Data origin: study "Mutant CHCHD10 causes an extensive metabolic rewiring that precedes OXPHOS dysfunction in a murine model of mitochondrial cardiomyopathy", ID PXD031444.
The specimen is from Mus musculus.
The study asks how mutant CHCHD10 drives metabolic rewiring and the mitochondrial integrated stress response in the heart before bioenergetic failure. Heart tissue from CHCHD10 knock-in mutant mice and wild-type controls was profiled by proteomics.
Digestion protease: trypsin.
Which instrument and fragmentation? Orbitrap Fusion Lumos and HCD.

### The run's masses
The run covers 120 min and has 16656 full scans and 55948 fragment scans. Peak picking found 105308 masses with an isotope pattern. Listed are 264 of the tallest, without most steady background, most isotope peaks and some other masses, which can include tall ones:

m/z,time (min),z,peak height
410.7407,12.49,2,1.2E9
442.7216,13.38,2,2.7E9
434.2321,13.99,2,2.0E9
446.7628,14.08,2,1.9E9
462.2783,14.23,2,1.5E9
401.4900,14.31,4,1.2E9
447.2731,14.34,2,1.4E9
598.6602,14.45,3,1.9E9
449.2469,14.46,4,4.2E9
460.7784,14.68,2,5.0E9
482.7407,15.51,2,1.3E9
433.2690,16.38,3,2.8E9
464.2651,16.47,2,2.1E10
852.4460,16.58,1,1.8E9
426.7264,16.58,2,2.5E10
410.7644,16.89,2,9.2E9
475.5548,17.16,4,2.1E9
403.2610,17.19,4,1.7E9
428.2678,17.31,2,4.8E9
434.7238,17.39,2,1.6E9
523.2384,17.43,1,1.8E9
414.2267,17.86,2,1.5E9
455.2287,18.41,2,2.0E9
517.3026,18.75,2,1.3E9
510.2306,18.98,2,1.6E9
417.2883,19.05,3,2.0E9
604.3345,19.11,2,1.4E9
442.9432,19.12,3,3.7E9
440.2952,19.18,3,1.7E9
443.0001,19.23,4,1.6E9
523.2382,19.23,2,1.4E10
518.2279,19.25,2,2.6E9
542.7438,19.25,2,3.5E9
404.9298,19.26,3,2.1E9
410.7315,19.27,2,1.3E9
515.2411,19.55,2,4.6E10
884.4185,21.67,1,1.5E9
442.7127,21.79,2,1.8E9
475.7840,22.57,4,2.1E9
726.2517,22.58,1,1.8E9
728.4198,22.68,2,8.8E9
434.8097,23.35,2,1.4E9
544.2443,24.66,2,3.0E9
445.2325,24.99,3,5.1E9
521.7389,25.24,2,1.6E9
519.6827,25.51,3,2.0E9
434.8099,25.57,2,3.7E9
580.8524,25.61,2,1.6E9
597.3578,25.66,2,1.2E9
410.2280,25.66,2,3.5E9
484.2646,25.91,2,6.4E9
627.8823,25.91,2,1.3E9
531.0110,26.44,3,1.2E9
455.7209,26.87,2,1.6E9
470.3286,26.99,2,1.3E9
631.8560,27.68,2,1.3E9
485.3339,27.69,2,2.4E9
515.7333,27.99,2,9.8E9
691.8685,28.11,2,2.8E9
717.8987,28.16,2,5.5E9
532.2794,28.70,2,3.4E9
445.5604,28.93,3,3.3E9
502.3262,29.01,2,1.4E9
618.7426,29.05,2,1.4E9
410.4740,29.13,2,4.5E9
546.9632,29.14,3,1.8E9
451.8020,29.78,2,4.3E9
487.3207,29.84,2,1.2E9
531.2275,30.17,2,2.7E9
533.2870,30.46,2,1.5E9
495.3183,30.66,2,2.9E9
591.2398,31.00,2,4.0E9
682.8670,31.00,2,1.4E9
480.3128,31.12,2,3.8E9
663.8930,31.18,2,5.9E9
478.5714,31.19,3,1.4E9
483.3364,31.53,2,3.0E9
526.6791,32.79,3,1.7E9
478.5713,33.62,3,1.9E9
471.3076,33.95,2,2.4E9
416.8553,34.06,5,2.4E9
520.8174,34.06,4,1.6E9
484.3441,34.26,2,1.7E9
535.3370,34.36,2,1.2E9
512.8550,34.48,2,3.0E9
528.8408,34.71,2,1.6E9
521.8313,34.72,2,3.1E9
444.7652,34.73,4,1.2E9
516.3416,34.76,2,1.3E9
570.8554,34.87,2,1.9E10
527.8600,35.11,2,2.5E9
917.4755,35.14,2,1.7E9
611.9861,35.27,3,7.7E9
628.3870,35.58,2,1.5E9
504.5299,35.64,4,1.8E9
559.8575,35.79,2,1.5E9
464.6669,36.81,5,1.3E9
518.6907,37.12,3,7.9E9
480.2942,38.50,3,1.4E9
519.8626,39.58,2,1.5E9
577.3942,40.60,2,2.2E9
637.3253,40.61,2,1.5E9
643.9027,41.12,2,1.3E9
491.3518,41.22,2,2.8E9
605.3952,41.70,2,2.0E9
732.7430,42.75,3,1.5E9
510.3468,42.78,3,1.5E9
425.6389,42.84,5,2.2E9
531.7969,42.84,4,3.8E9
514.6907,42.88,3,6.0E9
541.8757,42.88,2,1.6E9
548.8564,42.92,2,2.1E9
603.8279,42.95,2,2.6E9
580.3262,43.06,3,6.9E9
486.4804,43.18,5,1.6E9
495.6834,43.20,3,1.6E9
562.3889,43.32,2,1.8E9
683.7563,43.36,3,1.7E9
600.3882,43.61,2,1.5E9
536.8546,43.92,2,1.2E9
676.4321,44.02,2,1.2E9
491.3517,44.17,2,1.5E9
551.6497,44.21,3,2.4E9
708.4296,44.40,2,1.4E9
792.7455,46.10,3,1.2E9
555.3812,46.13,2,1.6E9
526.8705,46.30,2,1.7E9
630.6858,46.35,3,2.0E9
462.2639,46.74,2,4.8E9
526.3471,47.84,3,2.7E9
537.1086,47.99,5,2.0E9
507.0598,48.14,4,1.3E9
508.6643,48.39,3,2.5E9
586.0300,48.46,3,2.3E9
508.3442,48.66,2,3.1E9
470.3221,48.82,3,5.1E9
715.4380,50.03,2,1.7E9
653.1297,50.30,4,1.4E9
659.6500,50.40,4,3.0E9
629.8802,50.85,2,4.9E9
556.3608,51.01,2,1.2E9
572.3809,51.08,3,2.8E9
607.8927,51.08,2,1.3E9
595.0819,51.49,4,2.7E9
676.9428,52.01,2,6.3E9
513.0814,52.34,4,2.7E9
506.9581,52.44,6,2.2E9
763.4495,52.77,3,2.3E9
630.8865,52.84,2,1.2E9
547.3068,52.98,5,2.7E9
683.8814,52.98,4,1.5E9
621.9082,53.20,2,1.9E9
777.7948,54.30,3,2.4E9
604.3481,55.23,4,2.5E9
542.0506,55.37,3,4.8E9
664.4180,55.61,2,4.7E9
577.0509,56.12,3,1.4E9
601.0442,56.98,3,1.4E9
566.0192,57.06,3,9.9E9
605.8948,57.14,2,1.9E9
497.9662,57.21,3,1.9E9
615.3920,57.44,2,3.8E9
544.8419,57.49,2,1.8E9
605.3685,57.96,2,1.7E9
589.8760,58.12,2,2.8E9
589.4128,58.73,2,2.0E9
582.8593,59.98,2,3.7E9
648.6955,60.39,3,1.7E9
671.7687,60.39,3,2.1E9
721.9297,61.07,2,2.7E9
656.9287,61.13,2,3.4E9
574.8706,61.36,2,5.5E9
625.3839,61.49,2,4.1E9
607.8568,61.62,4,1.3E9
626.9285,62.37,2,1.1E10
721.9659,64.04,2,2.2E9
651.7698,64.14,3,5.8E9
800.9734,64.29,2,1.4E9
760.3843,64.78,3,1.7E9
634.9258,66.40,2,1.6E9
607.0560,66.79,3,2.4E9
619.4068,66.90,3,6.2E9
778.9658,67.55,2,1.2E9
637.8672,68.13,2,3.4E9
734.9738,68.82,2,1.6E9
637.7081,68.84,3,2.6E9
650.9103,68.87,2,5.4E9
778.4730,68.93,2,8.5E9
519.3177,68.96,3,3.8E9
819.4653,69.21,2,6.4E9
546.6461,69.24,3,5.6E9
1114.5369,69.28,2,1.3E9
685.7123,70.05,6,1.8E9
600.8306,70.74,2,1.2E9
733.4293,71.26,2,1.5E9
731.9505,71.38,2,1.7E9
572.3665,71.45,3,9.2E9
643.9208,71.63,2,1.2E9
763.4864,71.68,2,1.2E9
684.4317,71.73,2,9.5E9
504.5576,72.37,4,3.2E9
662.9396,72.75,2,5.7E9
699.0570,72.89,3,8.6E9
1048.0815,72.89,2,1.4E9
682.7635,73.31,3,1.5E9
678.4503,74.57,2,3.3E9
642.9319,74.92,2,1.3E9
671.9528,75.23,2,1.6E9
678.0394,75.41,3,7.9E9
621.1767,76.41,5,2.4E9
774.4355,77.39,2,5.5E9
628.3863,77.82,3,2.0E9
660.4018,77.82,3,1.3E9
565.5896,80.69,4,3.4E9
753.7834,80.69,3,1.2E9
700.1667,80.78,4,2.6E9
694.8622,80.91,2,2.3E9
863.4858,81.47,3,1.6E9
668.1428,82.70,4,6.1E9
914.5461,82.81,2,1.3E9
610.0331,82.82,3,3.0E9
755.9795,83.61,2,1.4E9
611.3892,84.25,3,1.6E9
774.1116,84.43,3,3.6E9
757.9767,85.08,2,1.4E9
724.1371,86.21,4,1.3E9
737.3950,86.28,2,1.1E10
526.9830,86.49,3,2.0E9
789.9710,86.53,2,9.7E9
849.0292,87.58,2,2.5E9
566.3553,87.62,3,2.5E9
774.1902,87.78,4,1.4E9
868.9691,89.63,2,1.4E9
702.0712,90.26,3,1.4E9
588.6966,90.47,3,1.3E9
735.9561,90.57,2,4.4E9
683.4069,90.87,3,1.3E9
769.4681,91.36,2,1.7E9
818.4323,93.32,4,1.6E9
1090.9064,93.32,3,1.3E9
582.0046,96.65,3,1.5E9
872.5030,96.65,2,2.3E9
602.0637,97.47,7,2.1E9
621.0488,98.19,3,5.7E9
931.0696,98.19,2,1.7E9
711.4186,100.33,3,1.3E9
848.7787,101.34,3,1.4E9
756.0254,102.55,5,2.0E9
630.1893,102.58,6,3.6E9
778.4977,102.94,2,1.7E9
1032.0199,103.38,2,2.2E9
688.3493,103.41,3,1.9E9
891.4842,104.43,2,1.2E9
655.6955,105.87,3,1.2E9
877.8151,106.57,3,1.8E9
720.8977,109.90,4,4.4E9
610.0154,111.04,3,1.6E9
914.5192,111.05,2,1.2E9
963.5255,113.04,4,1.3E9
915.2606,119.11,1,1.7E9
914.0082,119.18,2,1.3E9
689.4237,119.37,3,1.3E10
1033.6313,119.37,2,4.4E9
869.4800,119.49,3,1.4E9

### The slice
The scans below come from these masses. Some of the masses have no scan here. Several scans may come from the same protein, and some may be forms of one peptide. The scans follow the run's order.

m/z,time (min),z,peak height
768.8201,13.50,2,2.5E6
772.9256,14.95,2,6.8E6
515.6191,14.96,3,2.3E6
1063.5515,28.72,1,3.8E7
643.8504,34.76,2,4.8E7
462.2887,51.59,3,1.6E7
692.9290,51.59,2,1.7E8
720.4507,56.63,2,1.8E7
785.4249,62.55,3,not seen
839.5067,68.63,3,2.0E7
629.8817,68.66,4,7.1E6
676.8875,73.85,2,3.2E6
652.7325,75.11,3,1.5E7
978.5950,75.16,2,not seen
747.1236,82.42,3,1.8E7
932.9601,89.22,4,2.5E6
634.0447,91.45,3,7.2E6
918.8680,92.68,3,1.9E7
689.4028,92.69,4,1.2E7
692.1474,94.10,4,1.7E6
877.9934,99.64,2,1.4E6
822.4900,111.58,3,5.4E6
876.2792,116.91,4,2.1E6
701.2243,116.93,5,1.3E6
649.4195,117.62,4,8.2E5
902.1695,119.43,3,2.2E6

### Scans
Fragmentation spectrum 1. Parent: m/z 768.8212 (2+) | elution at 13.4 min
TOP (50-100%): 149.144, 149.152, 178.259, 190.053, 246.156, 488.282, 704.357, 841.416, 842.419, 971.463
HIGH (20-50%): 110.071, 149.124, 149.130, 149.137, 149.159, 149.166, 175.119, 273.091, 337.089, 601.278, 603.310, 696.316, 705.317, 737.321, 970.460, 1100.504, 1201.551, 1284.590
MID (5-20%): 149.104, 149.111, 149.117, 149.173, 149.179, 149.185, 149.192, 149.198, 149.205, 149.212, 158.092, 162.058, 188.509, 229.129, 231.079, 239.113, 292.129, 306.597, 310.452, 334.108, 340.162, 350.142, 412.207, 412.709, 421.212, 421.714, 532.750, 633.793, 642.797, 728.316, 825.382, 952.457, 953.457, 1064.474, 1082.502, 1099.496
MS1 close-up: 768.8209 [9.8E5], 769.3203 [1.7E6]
Match: (+42.01)-M(+15.99)M(+15.99)TEEHTDLEAR
Conf.: 99%
What each peak is:
* 246.156 = y2
* 190.053 = b1
* 488.282 = y4
* 842.419 = y7 isotope
* 841.416 = y7
* 704.357 = y6
* 175.119 = y1
* 603.310 = y5
* 110.071 = imm. H
* 970.460 = y8
* 273.091 = b2-64
* 337.089 = b2
* 229.129 = y2-17
* 952.457 = y8-18
* 421.212 = y7^2+
* 1099.496 = y9
* 158.092 = y1-17
* 162.058 = a1
* 412.207 = y7-18^2+

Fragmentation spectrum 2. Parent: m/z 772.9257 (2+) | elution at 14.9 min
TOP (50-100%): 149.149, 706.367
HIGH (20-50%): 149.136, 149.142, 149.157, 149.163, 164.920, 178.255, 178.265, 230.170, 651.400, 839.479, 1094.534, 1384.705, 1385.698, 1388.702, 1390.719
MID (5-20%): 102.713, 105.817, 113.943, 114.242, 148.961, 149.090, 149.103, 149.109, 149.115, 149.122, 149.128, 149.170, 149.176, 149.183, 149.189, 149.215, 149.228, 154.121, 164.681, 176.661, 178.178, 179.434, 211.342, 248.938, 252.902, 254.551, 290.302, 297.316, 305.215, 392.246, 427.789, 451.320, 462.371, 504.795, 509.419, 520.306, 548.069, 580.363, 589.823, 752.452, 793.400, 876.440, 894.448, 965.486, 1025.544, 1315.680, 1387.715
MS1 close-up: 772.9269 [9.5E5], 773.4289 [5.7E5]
Match: (+304.21)-SQADSTAEK(+304.21)
Conf.: 99%
What each peak is:
* 706.367 = b4
* 839.479 = y5
* 1094.534 = b8
* 651.400 = y3
* 451.320 = y1
* 392.246 = b1
* 520.306 = b2
* 965.486 = b7
* 793.400 = b5
* 305.215 = tag ion
* 580.363 = y2
* 894.448 = b6
* 1025.544 = y7
* 752.452 = y4
* 876.440 = b6-18

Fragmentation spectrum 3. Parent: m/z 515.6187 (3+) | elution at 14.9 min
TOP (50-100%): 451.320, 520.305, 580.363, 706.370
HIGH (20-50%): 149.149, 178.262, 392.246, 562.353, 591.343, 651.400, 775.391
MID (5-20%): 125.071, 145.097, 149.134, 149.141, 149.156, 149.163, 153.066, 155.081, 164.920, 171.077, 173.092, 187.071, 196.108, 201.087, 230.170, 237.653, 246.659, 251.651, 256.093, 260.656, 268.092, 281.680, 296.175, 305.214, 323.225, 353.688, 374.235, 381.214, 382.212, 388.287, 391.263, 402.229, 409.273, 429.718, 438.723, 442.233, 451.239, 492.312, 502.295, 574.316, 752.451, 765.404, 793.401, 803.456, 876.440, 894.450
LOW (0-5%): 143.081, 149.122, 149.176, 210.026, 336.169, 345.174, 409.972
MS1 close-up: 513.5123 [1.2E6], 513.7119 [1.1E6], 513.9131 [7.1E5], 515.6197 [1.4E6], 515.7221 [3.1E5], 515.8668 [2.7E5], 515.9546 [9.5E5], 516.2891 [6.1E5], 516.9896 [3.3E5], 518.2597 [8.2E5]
The same neutral mass as scan 2, at another charge and at about the same time. The peaks in common include that scan's b2, b4, b5, b6, y1, y2, y3 and y4.
Match: (+304.21)-SQADSTAEK(+304.21)
Conf.: 99%
What each peak is:
* 451.320 = y1
* 580.363 = y2
* 520.305 = b2
* 706.370 = b4
* 651.400 = y3
* 591.343 = b3
* 775.391 = b5-18
* 562.353 = y2-18
* 392.246 = b1
* 305.214 = tag ion
* 281.680 = y2-18^2+
* 793.401 = b5
* 173.092 = TA internal
* 876.440 = b6-18
* 502.295 = b2-18
* 187.071 = AD internal
* 574.316 = b3-17
* 145.097 = TA-28 internal
* 201.087 = AE internal
* 894.450 = b6
* 492.312 = a2
* 155.081 = TA-18 internal
* 765.404 = a5
* 752.451 = y4

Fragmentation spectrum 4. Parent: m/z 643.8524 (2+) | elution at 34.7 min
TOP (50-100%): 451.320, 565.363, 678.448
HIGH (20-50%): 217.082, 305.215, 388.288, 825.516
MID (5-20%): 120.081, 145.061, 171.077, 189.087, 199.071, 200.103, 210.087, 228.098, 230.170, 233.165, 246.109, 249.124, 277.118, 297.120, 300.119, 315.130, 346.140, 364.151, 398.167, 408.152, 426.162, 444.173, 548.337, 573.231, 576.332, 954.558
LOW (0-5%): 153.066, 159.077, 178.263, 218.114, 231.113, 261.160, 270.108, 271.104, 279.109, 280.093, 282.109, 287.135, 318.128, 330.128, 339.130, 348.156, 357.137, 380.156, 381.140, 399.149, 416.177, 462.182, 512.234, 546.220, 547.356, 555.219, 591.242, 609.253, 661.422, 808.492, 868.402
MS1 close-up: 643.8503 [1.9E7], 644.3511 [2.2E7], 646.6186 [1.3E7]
Match: no confident match

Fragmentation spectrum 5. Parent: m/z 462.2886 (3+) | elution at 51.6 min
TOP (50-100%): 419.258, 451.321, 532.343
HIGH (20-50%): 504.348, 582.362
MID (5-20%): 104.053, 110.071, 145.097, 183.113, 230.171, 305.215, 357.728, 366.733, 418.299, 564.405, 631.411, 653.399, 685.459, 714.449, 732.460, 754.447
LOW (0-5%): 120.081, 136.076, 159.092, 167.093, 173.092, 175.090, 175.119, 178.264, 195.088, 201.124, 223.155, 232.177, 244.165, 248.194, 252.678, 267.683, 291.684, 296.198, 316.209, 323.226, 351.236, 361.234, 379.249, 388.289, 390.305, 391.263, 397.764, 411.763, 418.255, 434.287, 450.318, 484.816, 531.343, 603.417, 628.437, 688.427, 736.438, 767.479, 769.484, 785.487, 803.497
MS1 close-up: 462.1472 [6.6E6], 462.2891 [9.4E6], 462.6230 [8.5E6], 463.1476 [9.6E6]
Match: (+304.21)-NIVTAMK(+304.21)
Conf.: 99%
What each peak is:
* 532.343 = b2
* 419.258 = b1
* 451.321 = y1
* 582.362 = y2
* 504.348 = a2
* 754.447 = y4
* 631.411 = b3
* 714.449 = b4-18
* 653.399 = y3
* 145.097 = TA-28 internal
* 305.215 = tag ion
* 104.053 = imm. M
* 732.460 = b4
* 183.113 = VT-18 internal
* 173.092 = TA internal
* 391.263 = a1
* 418.255 = y5-18^2+
* 803.497 = b5
* 603.417 = a3
* 201.124 = VT internal
* 291.684 = y2^2+
* 785.487 = b5-18
* 736.438 = y4-18

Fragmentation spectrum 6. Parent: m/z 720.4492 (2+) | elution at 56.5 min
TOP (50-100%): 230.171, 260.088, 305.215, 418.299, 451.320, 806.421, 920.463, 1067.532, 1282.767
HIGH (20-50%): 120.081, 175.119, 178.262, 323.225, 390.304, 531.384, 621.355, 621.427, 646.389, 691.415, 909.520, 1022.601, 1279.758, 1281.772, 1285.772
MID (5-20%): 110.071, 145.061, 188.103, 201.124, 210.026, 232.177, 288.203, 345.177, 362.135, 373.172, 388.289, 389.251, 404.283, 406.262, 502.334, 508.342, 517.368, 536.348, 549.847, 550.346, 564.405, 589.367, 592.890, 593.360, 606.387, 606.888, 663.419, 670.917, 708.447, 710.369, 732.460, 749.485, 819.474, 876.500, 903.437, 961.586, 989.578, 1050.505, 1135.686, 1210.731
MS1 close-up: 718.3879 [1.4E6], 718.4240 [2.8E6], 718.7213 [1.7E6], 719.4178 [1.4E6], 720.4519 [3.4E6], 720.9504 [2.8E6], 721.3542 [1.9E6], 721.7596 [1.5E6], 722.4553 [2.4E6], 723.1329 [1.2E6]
Match: (+304.21)-ILC(+57.02)QGLK(+304.21)
Conf.: 95%
What each peak is:
* 418.299 = b1
* 451.320 = y1
* 305.215 = tag ion
* 390.304 = a1
* 1022.601 = y6
* 621.427 = y3
* 531.384 = b2
* 909.520 = y5
* 691.415 = b3
* 989.578 = b6
* 876.500 = b5
* 819.474 = b4
* 749.485 = y4
* 564.405 = y2
* 961.586 = a6
* 732.460 = y4-17
* 663.419 = a3

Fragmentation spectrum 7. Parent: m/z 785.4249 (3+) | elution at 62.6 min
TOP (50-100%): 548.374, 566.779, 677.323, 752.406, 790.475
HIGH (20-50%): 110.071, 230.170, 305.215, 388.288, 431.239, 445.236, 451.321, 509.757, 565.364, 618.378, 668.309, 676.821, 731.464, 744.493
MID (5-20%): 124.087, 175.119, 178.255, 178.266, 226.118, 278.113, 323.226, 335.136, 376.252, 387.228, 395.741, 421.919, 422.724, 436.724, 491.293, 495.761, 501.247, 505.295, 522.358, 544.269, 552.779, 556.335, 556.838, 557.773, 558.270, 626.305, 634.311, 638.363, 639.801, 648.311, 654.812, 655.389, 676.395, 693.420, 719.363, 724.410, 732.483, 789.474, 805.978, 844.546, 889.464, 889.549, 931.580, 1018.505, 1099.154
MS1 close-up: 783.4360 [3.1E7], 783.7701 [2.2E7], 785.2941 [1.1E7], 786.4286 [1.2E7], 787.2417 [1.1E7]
Match: (+304.21)-WFNHENYGLVPQNK(+304.21)
Conf.: 99%
What each peak is:
* 790.475 = y4
* 677.323 = b8^2+ isotope
* 566.779 = b6^2+
* 752.406 = b3
* 676.821 = b8^2+
* 451.321 = y1
* 565.364 = y2
* 305.215 = tag ion
* 110.071 = imm. H
* 509.757 = b5^2+
* 445.236 = b4^2+
* 668.309 = b8-17^2+
* 491.293 = b1
* 648.311 = b7^2+
* 638.363 = b2
* 226.118 = PQ internal
* 558.270 = b6-17^2+
* 693.420 = y3
* 436.724 = b4-17^2+
* 889.464 = b4
* 557.773 = b6-18^2+
* 676.395 = y3-17
* 278.113 = NY internal
* 639.801 = b7-17^2+
* 501.247 = b5-17^2+
* 395.741 = y4^2+
* 889.549 = y5
* 387.228 = y4-17^2+
* 1018.505 = b5
* 724.410 = a3
* 335.136 = NYG internal
Likely interfering peptide: (+304.21)-AEILLSSC(+57.02)K(+304.21)PVPK(+304.21) [z=3] - b2 505.295, y2 548.374, b3 618.378, b4 731.464, y4 744.493, b5 844.546, b6 931.580

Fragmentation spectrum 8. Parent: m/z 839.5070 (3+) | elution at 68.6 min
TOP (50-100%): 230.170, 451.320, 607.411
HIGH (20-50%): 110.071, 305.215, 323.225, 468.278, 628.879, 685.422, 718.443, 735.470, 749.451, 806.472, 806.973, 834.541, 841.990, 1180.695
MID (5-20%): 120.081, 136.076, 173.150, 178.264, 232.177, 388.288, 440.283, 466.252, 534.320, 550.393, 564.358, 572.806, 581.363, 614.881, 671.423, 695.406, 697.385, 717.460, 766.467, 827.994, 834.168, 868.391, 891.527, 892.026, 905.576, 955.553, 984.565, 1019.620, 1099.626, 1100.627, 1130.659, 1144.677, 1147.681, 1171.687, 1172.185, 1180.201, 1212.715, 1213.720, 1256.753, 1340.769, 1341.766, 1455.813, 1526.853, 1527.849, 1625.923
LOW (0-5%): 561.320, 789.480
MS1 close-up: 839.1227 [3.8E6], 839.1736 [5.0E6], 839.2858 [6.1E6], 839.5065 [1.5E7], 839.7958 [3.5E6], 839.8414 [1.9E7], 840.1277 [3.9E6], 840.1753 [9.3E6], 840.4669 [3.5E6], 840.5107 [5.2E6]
Match: (+304.21)-YINK(+304.21)EIQNAVQGVK(+304.21)
Conf.: 99%
What each peak is:
* 451.320 = y1
* 607.411 = y3
* 305.215 = tag ion
* 806.973 = b8^2+ isotope
* 468.278 = b1
* 735.470 = y4
* 628.879 = b5^2+
* 806.472 = b8^2+
* 841.990 = b9^2+
* 718.443 = y4-17
* 749.451 = b7^2+
* 685.422 = b6^2+
* 834.541 = y5
* 440.283 = a1
* 581.363 = b2
* 892.026 = b10^2+ isotope
* 550.393 = y2
* 1019.620 = y7
* 905.576 = y6
* 695.406 = b3
* 717.460 = y4-18
* 564.358 = b4^2+
* 891.527 = b10^2+
* 1147.681 = y8
* 136.076 = imm. Y
* 1256.753 = b5
* 955.553 = b11^2+
* 1130.659 = y8-17
* 789.480 = INK(+304.21)E internal

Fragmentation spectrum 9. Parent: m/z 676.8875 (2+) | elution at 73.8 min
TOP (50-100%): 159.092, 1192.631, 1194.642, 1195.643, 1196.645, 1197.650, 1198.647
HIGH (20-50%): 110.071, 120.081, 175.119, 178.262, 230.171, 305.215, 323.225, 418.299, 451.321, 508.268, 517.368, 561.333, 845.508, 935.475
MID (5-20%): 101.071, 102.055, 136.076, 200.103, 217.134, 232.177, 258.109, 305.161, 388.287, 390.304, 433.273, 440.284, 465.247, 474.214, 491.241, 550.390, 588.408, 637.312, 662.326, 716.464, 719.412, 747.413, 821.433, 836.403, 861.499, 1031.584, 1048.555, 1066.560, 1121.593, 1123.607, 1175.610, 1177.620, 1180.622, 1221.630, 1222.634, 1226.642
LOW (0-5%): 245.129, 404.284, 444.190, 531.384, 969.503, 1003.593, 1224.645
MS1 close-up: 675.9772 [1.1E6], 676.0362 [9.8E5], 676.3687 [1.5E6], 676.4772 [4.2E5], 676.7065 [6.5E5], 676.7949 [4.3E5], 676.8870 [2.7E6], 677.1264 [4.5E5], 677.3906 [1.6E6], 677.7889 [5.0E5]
Match: (+304.21)-LVAQEWFR
Conf.: 99%
What each peak is:
* 159.092 = imm. W
* 120.081 = imm. F
* 845.508 = b5
* 175.119 = y1
* 418.299 = b1
* 305.215 = tag ion
* 508.268 = y3
* 935.475 = y7
* 517.368 = b2
* 390.304 = a1
* 588.408 = b3
* 836.403 = y6
* 716.464 = b4
* 305.161 = y2-17
* 491.241 = y3-17
* 101.071 = imm. Q
* 1031.584 = b6
* 637.312 = y4
* 102.055 = imm. E
* 444.190 = QEW internal
* 1003.593 = a6

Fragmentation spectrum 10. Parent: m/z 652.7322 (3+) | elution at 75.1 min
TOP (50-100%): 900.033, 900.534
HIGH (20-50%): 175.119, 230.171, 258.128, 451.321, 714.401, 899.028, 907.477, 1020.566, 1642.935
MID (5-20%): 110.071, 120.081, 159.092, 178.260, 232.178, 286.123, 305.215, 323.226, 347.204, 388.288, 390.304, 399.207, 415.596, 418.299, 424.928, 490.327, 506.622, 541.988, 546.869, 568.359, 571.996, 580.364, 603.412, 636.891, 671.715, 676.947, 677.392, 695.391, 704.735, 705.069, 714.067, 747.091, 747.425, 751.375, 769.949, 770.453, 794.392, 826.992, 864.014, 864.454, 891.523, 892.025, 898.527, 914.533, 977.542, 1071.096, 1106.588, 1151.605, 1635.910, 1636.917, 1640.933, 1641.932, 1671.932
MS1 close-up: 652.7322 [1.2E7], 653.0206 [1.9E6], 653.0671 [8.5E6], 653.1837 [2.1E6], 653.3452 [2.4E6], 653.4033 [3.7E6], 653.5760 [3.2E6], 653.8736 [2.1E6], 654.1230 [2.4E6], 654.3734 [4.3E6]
Match: (+304.21)-LK(+304.21)ELIFQETAR
Conf.: 99%
What each peak is:
* 175.119 = y1
* 120.081 = imm. F
* 546.869 = b4^2+
* 603.412 = b5^2+
* 305.215 = tag ion
* 418.299 = b1
* 347.204 = y3
* 751.375 = y6
* 977.542 = y8
* 490.327 = b3^2+
* 770.453 = y10^2+ isotope
* 676.947 = b6^2+
* 769.949 = y10^2+
* 1106.588 = y9
* 390.304 = a1
* 864.454 = y7

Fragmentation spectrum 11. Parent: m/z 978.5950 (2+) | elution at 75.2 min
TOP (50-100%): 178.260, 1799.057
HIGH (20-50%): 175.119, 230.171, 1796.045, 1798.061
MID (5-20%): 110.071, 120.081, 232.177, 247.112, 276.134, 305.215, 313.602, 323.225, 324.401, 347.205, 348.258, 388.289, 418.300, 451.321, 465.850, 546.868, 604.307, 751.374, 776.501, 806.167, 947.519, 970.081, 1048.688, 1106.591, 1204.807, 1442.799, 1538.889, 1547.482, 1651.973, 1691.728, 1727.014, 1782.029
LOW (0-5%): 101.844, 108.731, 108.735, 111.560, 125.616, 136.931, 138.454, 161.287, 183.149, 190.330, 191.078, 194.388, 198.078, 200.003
Same neutral mass as scan 10, in a different charge state and at about the same time. Recurring here: scan 10's b1, y1, y3, y6 and y9.
Match: (+304.21)-LK(+304.21)ELIFQETAR
Conf.: 99%
What each peak is:
* 175.119 = y1
* 418.300 = b1
* 305.215 = tag ion
* 1106.591 = y9
* 970.081 = precursor-17^2+
* 347.205 = y3
* 604.307 = y5
* 1538.889 = y10
* 751.374 = y6
* 120.081 = imm. F

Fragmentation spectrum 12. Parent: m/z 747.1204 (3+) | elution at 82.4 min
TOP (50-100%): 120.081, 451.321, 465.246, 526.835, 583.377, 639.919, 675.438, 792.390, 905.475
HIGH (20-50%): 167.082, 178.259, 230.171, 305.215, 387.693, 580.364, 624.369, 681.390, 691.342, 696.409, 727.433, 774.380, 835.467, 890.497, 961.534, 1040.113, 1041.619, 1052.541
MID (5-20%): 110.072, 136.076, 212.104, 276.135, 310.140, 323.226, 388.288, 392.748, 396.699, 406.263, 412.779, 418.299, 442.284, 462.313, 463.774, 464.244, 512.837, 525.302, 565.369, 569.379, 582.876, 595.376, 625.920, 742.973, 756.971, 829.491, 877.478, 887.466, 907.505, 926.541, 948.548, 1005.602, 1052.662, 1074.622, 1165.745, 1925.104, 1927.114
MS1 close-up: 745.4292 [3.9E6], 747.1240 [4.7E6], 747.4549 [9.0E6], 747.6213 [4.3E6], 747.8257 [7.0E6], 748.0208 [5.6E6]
Match: (+304.21)-SK(+304.21)VELIAYFEK(+304.21)
Conf.: 99%
What each peak is:
* 583.377 = b5^2+
* 120.081 = imm. F
* 526.835 = b4^2+
* 675.438 = b7^2+
* 639.919 = b6^2+
* 451.321 = y1
* 961.534 = y5
* 890.497 = y4
* 727.433 = y3
* 305.215 = tag ion
* 580.364 = y2
* 756.971 = b8^2+
* 1074.622 = y6
* 462.313 = b3^2+
* 1165.745 = b5
* 412.779 = b2^2+
* 136.076 = imm. Y
* 1052.662 = b4

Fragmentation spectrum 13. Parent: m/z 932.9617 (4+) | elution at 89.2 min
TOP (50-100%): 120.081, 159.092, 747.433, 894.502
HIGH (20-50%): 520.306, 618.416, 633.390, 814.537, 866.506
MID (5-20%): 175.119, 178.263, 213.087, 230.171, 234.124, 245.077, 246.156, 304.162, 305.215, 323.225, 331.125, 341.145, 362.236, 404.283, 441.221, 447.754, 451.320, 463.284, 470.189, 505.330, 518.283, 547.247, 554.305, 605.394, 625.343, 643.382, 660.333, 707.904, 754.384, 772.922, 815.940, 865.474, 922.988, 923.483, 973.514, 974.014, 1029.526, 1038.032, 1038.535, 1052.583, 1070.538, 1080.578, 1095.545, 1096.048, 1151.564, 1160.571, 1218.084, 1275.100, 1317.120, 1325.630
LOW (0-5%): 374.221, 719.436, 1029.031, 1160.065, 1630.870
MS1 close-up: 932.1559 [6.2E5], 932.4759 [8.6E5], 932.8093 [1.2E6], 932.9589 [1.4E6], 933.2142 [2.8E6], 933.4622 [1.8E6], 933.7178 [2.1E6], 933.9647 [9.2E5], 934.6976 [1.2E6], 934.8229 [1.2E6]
Match: (+304.21)-GTGINFWTNDEDETDVSEEVK(+304.21)EALHER
Conf.: 99%
What each peak is:
* 747.433 = b5
* 159.092 = imm. W
* 894.502 = b6
* 120.081 = imm. F
* 520.306 = b3
* 633.390 = b4
* 866.506 = a6
* 865.474 = y12^2+
* 175.119 = y1
* 605.394 = a4
* 815.940 = y11^2+
* 974.014 = y14^2+ isotope
* 923.483 = y13^2+ isotope
* 625.343 = y5
* 1096.048 = y16^2+ isotope
* 441.221 = y3
* 1160.571 = y17^2+ isotope
* 305.215 = tag ion
* 1052.583 = a7
* 1038.535 = y15^2+ isotope
* 973.514 = y14^2+
* 754.384 = y6
* 463.284 = b2
* 1151.564 = y17-17^2+
* 1029.526 = y15-17^2+
* 1080.578 = b7
* 304.162 = y2
* 554.305 = y4
* 922.988 = y13^2+
* 1095.545 = y16^2+
* 707.904 = y9^2+
* 643.382 = y8^2+
* 1038.032 = y15^2+
* 362.236 = b1
* 245.077 = DE internal
* 331.125 = TND internal
* 719.436 = a5
* 1630.870 = y11
* 1160.065 = y17^2+
* 1029.031 = y15-18^2+
Likely interfering peptide: (+304.21)-VTLPVPDQEGQEEFYVLGEDAR [z=3] - y2 246.156, b2 505.330, y5 547.247, b3 618.416, y6 660.333, b5 814.537

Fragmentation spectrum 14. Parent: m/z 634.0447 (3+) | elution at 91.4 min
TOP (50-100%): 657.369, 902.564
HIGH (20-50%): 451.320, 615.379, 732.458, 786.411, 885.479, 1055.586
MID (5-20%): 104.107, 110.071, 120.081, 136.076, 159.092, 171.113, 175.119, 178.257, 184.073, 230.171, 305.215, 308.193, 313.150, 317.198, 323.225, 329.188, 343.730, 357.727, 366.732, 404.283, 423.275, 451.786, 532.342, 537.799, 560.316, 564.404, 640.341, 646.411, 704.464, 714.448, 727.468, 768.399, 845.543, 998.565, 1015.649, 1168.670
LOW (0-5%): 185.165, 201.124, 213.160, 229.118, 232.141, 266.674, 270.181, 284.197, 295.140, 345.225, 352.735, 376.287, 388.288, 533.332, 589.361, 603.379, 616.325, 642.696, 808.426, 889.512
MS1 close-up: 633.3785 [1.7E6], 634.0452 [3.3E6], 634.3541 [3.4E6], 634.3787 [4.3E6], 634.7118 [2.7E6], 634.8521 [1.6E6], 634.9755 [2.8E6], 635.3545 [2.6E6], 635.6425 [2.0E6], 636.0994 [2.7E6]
Match: (+304.21)-VQTVLGLVEPSQLGR
Conf.: 99%
What each peak is:
* 657.369 = y6
* 902.564 = b6
* 732.458 = b4
* 786.411 = y7
* 885.479 = y8
* 1055.586 = y10
* 615.379 = b3-18
* 404.283 = b1
* 532.342 = b2
* 1168.670 = y11
* 845.543 = b5
* 305.215 = tag ion
* 768.399 = y7-18
* 329.188 = y6^2+
* 998.565 = y9
* 1015.649 = b7
* 560.316 = y5
* 714.448 = b4-18
* 640.341 = y6-17
* 704.464 = a4
* 171.113 = LG internal
* 175.119 = y1
* 313.150 = PSQ internal
* 232.141 = y2
* 185.165 = VL-28 internal
* 229.118 = VE internal
* 270.181 = VLG internal
* 295.140 = PSQ-18 internal
* 345.225 = y3
* 376.287 = a1
* 201.124 = TV internal
* 213.160 = VL internal
* 284.197 = LGL internal

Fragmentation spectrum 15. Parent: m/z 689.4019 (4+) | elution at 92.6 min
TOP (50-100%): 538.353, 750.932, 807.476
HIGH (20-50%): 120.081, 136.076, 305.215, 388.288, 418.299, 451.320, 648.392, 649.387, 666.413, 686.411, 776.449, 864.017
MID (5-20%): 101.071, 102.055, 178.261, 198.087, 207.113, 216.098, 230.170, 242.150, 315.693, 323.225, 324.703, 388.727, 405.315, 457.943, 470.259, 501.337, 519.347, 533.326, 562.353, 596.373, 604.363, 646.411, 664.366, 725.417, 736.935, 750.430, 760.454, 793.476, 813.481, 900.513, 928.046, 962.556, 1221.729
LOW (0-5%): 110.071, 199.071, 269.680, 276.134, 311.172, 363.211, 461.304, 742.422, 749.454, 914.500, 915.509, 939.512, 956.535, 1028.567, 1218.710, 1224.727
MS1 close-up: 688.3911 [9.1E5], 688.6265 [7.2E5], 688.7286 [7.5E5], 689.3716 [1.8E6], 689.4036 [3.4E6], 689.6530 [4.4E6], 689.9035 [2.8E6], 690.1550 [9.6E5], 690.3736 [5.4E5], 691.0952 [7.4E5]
Match: (+304.21)-LTEQYK(+304.21)ELLQSFQSK(+304.21)
Conf.: 99%
What each peak is:
* 750.932 = b7^2+
* 538.353 = y2
* 807.476 = b8^2+
* 451.320 = y1
* 136.076 = imm. Y
* 666.413 = y3
* 776.449 = b4
* 686.411 = b6^2+
* 864.017 = b9^2+
* 648.392 = b3
* 120.081 = imm. F
* 649.387 = y3-17
* 305.215 = tag ion
* 418.299 = b1
* 900.513 = y5
* 519.347 = b2
* 562.353 = K(+304.21)E internal
* 813.481 = y4
* 324.703 = y3-18^2+
* 928.046 = b10^2+
* 725.417 = YK(+304.21)E internal
* 962.556 = b11-18^2+
* 101.071 = imm. Q
* 596.373 = YK(+304.21) internal
* 198.087 = QS-18 internal
* 242.150 = LQ internal
* 216.098 = QS internal
* 102.055 = imm. E
* 501.337 = b2-18
* 939.512 = b5
* 1028.567 = y6
* 276.134 = FQ internal
* 742.422 = b7-17^2+
* 269.680 = y2^2+

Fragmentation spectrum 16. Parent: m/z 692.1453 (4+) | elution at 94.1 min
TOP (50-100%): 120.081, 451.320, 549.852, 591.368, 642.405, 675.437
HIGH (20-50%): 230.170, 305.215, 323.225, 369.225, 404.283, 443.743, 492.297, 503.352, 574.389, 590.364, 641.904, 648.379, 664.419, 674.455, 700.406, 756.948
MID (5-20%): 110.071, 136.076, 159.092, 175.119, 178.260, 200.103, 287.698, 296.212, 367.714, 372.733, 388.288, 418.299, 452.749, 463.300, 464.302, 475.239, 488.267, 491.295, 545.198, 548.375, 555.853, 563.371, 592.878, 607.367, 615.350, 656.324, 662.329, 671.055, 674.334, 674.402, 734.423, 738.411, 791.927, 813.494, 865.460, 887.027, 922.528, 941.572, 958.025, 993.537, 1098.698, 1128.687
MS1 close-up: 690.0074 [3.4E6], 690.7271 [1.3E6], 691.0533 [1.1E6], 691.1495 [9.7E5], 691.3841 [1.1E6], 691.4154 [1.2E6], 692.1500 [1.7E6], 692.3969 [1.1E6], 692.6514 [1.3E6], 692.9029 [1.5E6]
Match: (+304.21)-VVAC(+57.02)TSAFLLWDPTK(+304.21)VPPR
Conf.: 99%
What each peak is:
* 549.852 = y7^2+
* 120.081 = imm. F
* 574.389 = b3
* 700.406 = y9^2+
* 305.215 = tag ion
* 756.948 = y10^2+
* 404.283 = b1
* 503.352 = b2
* 369.225 = y3
* 993.537 = b7
* 813.494 = y11^2+
* 175.119 = y1
* 887.027 = y12^2+
* 734.423 = b4
* 607.367 = y8^2+
* 1098.698 = y7
* 159.092 = imm. W
* 922.528 = precursor^3+

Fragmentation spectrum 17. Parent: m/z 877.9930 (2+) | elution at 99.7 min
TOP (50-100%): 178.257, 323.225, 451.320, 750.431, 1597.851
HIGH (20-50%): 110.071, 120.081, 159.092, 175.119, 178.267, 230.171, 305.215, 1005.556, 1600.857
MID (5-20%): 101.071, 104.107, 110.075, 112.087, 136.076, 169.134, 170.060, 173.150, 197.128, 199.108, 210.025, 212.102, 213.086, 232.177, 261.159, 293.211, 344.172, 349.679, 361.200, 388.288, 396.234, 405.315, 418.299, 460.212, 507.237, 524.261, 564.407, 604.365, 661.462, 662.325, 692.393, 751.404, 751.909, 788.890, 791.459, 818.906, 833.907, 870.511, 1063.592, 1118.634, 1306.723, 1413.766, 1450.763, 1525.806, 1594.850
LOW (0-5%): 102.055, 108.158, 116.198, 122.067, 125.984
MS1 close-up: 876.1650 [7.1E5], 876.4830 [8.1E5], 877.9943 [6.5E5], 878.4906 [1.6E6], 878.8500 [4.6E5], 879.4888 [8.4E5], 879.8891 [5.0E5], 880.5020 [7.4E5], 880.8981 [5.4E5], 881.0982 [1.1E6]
Match: (+304.21)-GSGSVVVDLLYWR
Conf.: 99%
What each peak is:
* 750.431 = y5
* 305.215 = tag ion
* 175.119 = y1
* 1005.556 = b8
* 159.092 = imm. W
* 692.393 = b5
* 791.459 = b6
* 136.076 = imm. Y
* 1118.634 = b9
* 1306.723 = y11
* 1063.592 = y8
* 361.200 = y2
* 344.172 = y2-17
* 524.261 = y3
* 507.237 = y3-17
* 112.087 = imm. R-17

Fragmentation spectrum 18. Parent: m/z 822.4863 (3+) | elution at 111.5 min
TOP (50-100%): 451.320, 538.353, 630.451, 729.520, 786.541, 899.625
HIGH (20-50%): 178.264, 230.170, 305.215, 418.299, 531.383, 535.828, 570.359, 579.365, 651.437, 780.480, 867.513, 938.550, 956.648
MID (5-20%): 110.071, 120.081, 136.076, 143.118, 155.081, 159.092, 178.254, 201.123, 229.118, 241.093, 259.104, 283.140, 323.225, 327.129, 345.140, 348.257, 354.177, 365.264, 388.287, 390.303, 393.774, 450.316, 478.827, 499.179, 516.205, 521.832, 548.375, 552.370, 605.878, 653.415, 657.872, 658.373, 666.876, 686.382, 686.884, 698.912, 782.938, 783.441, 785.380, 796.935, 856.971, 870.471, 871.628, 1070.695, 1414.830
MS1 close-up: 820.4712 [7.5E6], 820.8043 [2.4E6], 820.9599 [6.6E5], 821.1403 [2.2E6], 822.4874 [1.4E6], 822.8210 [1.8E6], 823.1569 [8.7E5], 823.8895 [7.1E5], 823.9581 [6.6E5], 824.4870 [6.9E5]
Match: (+304.21)-ILVVGIGNSAADIASELSK(+304.21)
Conf.: 99%
What each peak is:
* 786.541 = b5
* 538.353 = y2
* 451.320 = y1
* 630.451 = b3
* 729.520 = b4
* 899.625 = b6
* 651.437 = y3
* 938.550 = y6
* 867.513 = y5
* 531.383 = b2
* 418.299 = b1
* 305.215 = tag ion
* 780.480 = y4
* 956.648 = b7
* 1070.695 = b8
* 871.628 = a6
* 1414.830 = b12
* 390.303 = a1
* 345.140 = SAAD internal
* 241.093 = GNS-18 internal
* 229.118 = DI internal
* 201.123 = LS internal
* 259.104 = GNS internal

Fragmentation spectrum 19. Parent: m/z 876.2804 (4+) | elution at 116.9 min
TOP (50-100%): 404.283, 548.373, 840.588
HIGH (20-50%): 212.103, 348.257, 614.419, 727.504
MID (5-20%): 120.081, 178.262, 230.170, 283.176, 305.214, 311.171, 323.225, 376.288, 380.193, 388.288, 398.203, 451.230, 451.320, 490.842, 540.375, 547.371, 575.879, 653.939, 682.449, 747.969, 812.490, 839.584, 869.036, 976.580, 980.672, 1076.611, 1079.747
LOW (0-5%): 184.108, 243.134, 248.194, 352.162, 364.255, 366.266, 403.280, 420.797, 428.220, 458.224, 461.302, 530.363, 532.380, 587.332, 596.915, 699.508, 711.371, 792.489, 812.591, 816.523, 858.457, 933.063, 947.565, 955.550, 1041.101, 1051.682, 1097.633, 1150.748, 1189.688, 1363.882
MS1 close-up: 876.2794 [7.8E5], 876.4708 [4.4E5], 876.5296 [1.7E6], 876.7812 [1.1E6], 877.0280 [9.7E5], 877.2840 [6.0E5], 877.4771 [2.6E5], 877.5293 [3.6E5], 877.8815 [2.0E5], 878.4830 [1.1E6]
Match: (+304.21)-VPLLLPNVSALESQIEMGNIVK(+304.21)PK(+304.21)
Conf.: 99%
What each peak is:
* 840.588 = b5
* 404.283 = b1
* 548.373 = y2
* 727.504 = b4
* 212.103 = PN internal
* 614.419 = b3
* 451.320 = y1
* 311.171 = PNV internal
* 812.490 = y9^2+
* 305.214 = tag ion
* 540.375 = y4^2+
* 747.969 = y8^2+
* 682.449 = y7^2+
* 490.842 = y3^2+
* 980.672 = y3
* 869.036 = y10^2+
* 376.288 = a1
* 1079.747 = y4
* 976.580 = y12^2+
* 398.203 = PNVS internal
* 653.939 = y6^2+
* 530.363 = y2-18
* 1051.682 = b7
* 532.380 = VK(+304.21) internal
* 1041.101 = y13^2+
* 243.134 = LE internal
* 596.915 = y5^2+
* 1150.748 = b8
* 699.508 = a4
* 1097.633 = y14^2+
* 812.591 = a5
* 184.108 = PN-28 internal
* 1363.882 = y7
* 933.063 = y11^2+
* 458.224 = LESQ internal

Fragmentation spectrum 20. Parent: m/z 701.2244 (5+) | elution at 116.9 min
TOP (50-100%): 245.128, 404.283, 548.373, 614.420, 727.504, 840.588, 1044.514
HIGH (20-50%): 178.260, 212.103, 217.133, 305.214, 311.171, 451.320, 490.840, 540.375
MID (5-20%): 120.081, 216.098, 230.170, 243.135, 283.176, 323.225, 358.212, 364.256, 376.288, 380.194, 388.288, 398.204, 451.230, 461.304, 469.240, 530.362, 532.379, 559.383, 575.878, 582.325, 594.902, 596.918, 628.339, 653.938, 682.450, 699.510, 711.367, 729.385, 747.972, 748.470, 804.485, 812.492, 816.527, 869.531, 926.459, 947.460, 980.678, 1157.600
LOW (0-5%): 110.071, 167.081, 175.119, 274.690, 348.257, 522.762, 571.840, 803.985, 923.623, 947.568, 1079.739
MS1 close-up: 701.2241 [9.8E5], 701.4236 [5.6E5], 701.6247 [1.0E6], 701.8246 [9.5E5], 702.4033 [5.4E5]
The same neutral mass as scan 19, in a different charge state and at about the same time. Shared peaks include that scan's y3^2+, y4, y4^2+, y5^2+, y6^2+, y7^2+, y8^2+ and y9^2+.
Match: (+304.21)-VPLLLPNVSALESQIEMGNIVK(+304.21)PK(+304.21)
Conf.: 99%
What each peak is:
* 404.283 = b1
* 548.373 = y2
* 727.504 = b4
* 840.588 = b5
* 614.420 = b3
* 540.375 = y4^2+
* 212.103 = PN internal
* 451.320 = y1
* 305.214 = tag ion
* 311.171 = PNV internal
* 490.840 = y3^2+
* 682.450 = y7^2+
* 748.470 = y8^2+ isotope
* 812.492 = y9^2+
* 376.288 = a1
* 653.938 = y6^2+
* 532.379 = VK(+304.21) internal
* 582.325 = PNVSAL internal
* 596.918 = y5^2+
* 747.972 = y8^2+
* 469.240 = PNVSA internal
* 216.098 = SQ internal
* 243.135 = LE internal
* 699.510 = a4
* 398.204 = PNVS internal
* 804.485 = y9-17^2+ isotope
* 980.678 = y3
* 530.362 = y2-18
* 803.985 = y9-17^2+
* 1079.739 = y4
* 274.690 = y2^2+

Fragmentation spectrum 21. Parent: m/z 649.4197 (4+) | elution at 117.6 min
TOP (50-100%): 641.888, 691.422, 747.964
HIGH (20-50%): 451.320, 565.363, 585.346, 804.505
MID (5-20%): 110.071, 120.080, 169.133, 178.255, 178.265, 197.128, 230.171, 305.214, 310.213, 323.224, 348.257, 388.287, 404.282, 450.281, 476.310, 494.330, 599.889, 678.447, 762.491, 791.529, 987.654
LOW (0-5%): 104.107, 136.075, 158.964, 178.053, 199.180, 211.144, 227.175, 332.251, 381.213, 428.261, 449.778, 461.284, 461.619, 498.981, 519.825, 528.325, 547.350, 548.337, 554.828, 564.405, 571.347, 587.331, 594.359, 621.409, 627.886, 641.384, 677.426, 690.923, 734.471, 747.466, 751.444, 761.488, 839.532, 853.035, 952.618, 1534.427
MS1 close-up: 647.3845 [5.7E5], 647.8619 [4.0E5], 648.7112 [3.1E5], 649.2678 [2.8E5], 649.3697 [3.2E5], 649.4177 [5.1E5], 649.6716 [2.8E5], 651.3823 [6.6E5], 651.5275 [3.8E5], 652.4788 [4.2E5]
Match: (+304.21)-VK(+304.21)DSMLVLLPVLLNK(+304.21)
Conf.: 99%
What each peak is:
* 691.422 = b7^2+
* 747.964 = b8^2+
* 641.888 = b6^2+
* 565.363 = y2
* 451.320 = y1
* 585.346 = b5^2+
* 804.505 = b9^2+
* 678.447 = y3
* 404.282 = b1
* 197.128 = PV internal
* 169.133 = PV-28 internal
* 791.529 = y4
* 305.214 = tag ion
* 987.654 = y6
* 310.213 = LPV internal
* 494.330 = y6^2+
* 476.310 = b3^2+
* 548.337 = y2-17
* 519.825 = b4^2+
* 199.180 = LL-28 internal
* 211.144 = LP internal
* 227.175 = LL internal
* 547.350 = y2-18
* 853.035 = b10^2+

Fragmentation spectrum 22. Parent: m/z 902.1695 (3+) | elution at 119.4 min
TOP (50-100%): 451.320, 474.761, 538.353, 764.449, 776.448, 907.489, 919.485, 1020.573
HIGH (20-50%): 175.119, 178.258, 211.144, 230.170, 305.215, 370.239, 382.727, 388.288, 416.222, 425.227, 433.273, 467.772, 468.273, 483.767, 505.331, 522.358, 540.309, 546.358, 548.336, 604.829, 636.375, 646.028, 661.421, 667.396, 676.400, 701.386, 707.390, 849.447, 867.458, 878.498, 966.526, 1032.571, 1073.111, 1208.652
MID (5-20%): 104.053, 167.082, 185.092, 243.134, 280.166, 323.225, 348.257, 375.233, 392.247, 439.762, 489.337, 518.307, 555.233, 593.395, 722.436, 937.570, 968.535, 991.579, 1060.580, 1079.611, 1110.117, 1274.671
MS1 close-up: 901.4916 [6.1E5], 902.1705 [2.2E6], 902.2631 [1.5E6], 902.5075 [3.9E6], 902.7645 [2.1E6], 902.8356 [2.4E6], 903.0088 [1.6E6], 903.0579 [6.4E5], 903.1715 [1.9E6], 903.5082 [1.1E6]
Match: (+304.21)-QLTEMLPSILNQLGADSLTSLR
Conf.: 99%
What each peak is:
* 907.489 = b5
* 776.448 = b4
* 1020.573 = b6
* 919.485 = y9
* 305.215 = tag ion
* 676.400 = y6
* 1032.571 = y10
* 546.358 = b2
* 433.273 = b1
* 175.119 = y1
* 1274.671 = y12
* 375.233 = y3
* 104.053 = imm. M

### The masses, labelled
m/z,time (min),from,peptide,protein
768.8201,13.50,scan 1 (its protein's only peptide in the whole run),(+42.01)-M(+15.99)M(+15.99)TEEHTDLEAR,Cav3 (rests on one peptide)
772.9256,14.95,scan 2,(+304.21)-SQADSTAEK(+304.21),Ppp1r12b
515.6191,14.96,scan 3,(+304.21)-SQADSTAEK(+304.21),Ppp1r12b
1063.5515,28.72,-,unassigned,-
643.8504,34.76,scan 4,unassigned,-
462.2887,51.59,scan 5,(+304.21)-NIVTAMK(+304.21),Blvrb
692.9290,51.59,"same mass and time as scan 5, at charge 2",(+304.21)-NIVTAMK(+304.21),Blvrb
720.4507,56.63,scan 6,(+304.21)-ILC(+57.02)QGLK(+304.21),Rnh1 (or a close relative)
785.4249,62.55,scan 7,(+304.21)-WFNHENYGLVPQNK(+304.21),Fmo2
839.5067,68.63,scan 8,(+304.21)-YINK(+304.21)EIQNAVQGVK(+304.21),Clu
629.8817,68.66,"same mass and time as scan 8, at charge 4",(+304.21)-YINK(+304.21)EIQNAVQGVK(+304.21),Clu
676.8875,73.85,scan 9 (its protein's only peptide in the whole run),(+304.21)-LVAQEWFR,Kank3 (rests on one peptide)
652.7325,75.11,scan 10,(+304.21)-LK(+304.21)ELIFQETAR,Mapk3
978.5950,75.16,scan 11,(+304.21)-LK(+304.21)ELIFQETAR,Mapk3
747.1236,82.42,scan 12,(+304.21)-SK(+304.21)VELIAYFEK(+304.21),Mecp2
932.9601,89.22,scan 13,(+304.21)-GTGINFWTNDEDETDVSEEVK(+304.21)EALHER,Ppp1r12b
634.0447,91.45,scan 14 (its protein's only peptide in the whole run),(+304.21)-VQTVLGLVEPSQLGR,Pter (rests on one peptide)
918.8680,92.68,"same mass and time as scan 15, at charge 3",(+304.21)-LTEQYK(+304.21)ELLQSFQSK(+304.21),Clu
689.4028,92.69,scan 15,(+304.21)-LTEQYK(+304.21)ELLQSFQSK(+304.21),Clu
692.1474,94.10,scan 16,(+304.21)-VVAC(+57.02)TSAFLLWDPTK(+304.21)VPPR,Blvrb
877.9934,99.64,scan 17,(+304.21)-GSGSVVVDLLYWR,a variant or close relative of Rtn4
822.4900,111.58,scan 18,(+304.21)-ILVVGIGNSAADIASELSK(+304.21),Fmo2
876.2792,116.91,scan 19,(+304.21)-VPLLLPNVSALESQIEMGNIVK(+304.21)PK(+304.21),Rtn4
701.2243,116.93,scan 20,(+304.21)-VPLLLPNVSALESQIEMGNIVK(+304.21)PK(+304.21),Rtn4
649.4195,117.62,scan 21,(+304.21)-VK(+304.21)DSMLVLLPVLLNK(+304.21),Stxbp3
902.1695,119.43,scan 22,(+304.21)-QLTEMLPSILNQLGADSLTSLR,Btf3

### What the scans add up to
- Scans 2, 3 and 13: 2 peptides of Protein phosphatase 1 regulatory subunit 12B (Ppp1r12b, Q8BG95). These scans cover residues 560-568 and 801-827 of its 976 residues.
- Scans 5 and 16: 2 peptides of Flavin reductase (NADPH) (Blvrb, Q923D2). These scans cover residues 93-99 and 106-124 of its 206 residues.
- Scans 7 and 18: 2 peptides of Dimethylaniline monooxygenase [N-oxide-forming] 2 (Fmo2, Q8K2I3). These scans cover residues 187-205 and 263-276 of its 535 residues.
- Scans 8 and 15: 2 peptides of Clusterin (Clu, Q06890). These scans cover residues 40-53 and 336-350 of its 448 residues.
- Scans 17, 19 and 20: 2 peptides of Reticulon-4 (Rtn4, Q99P72) or of its close relatives.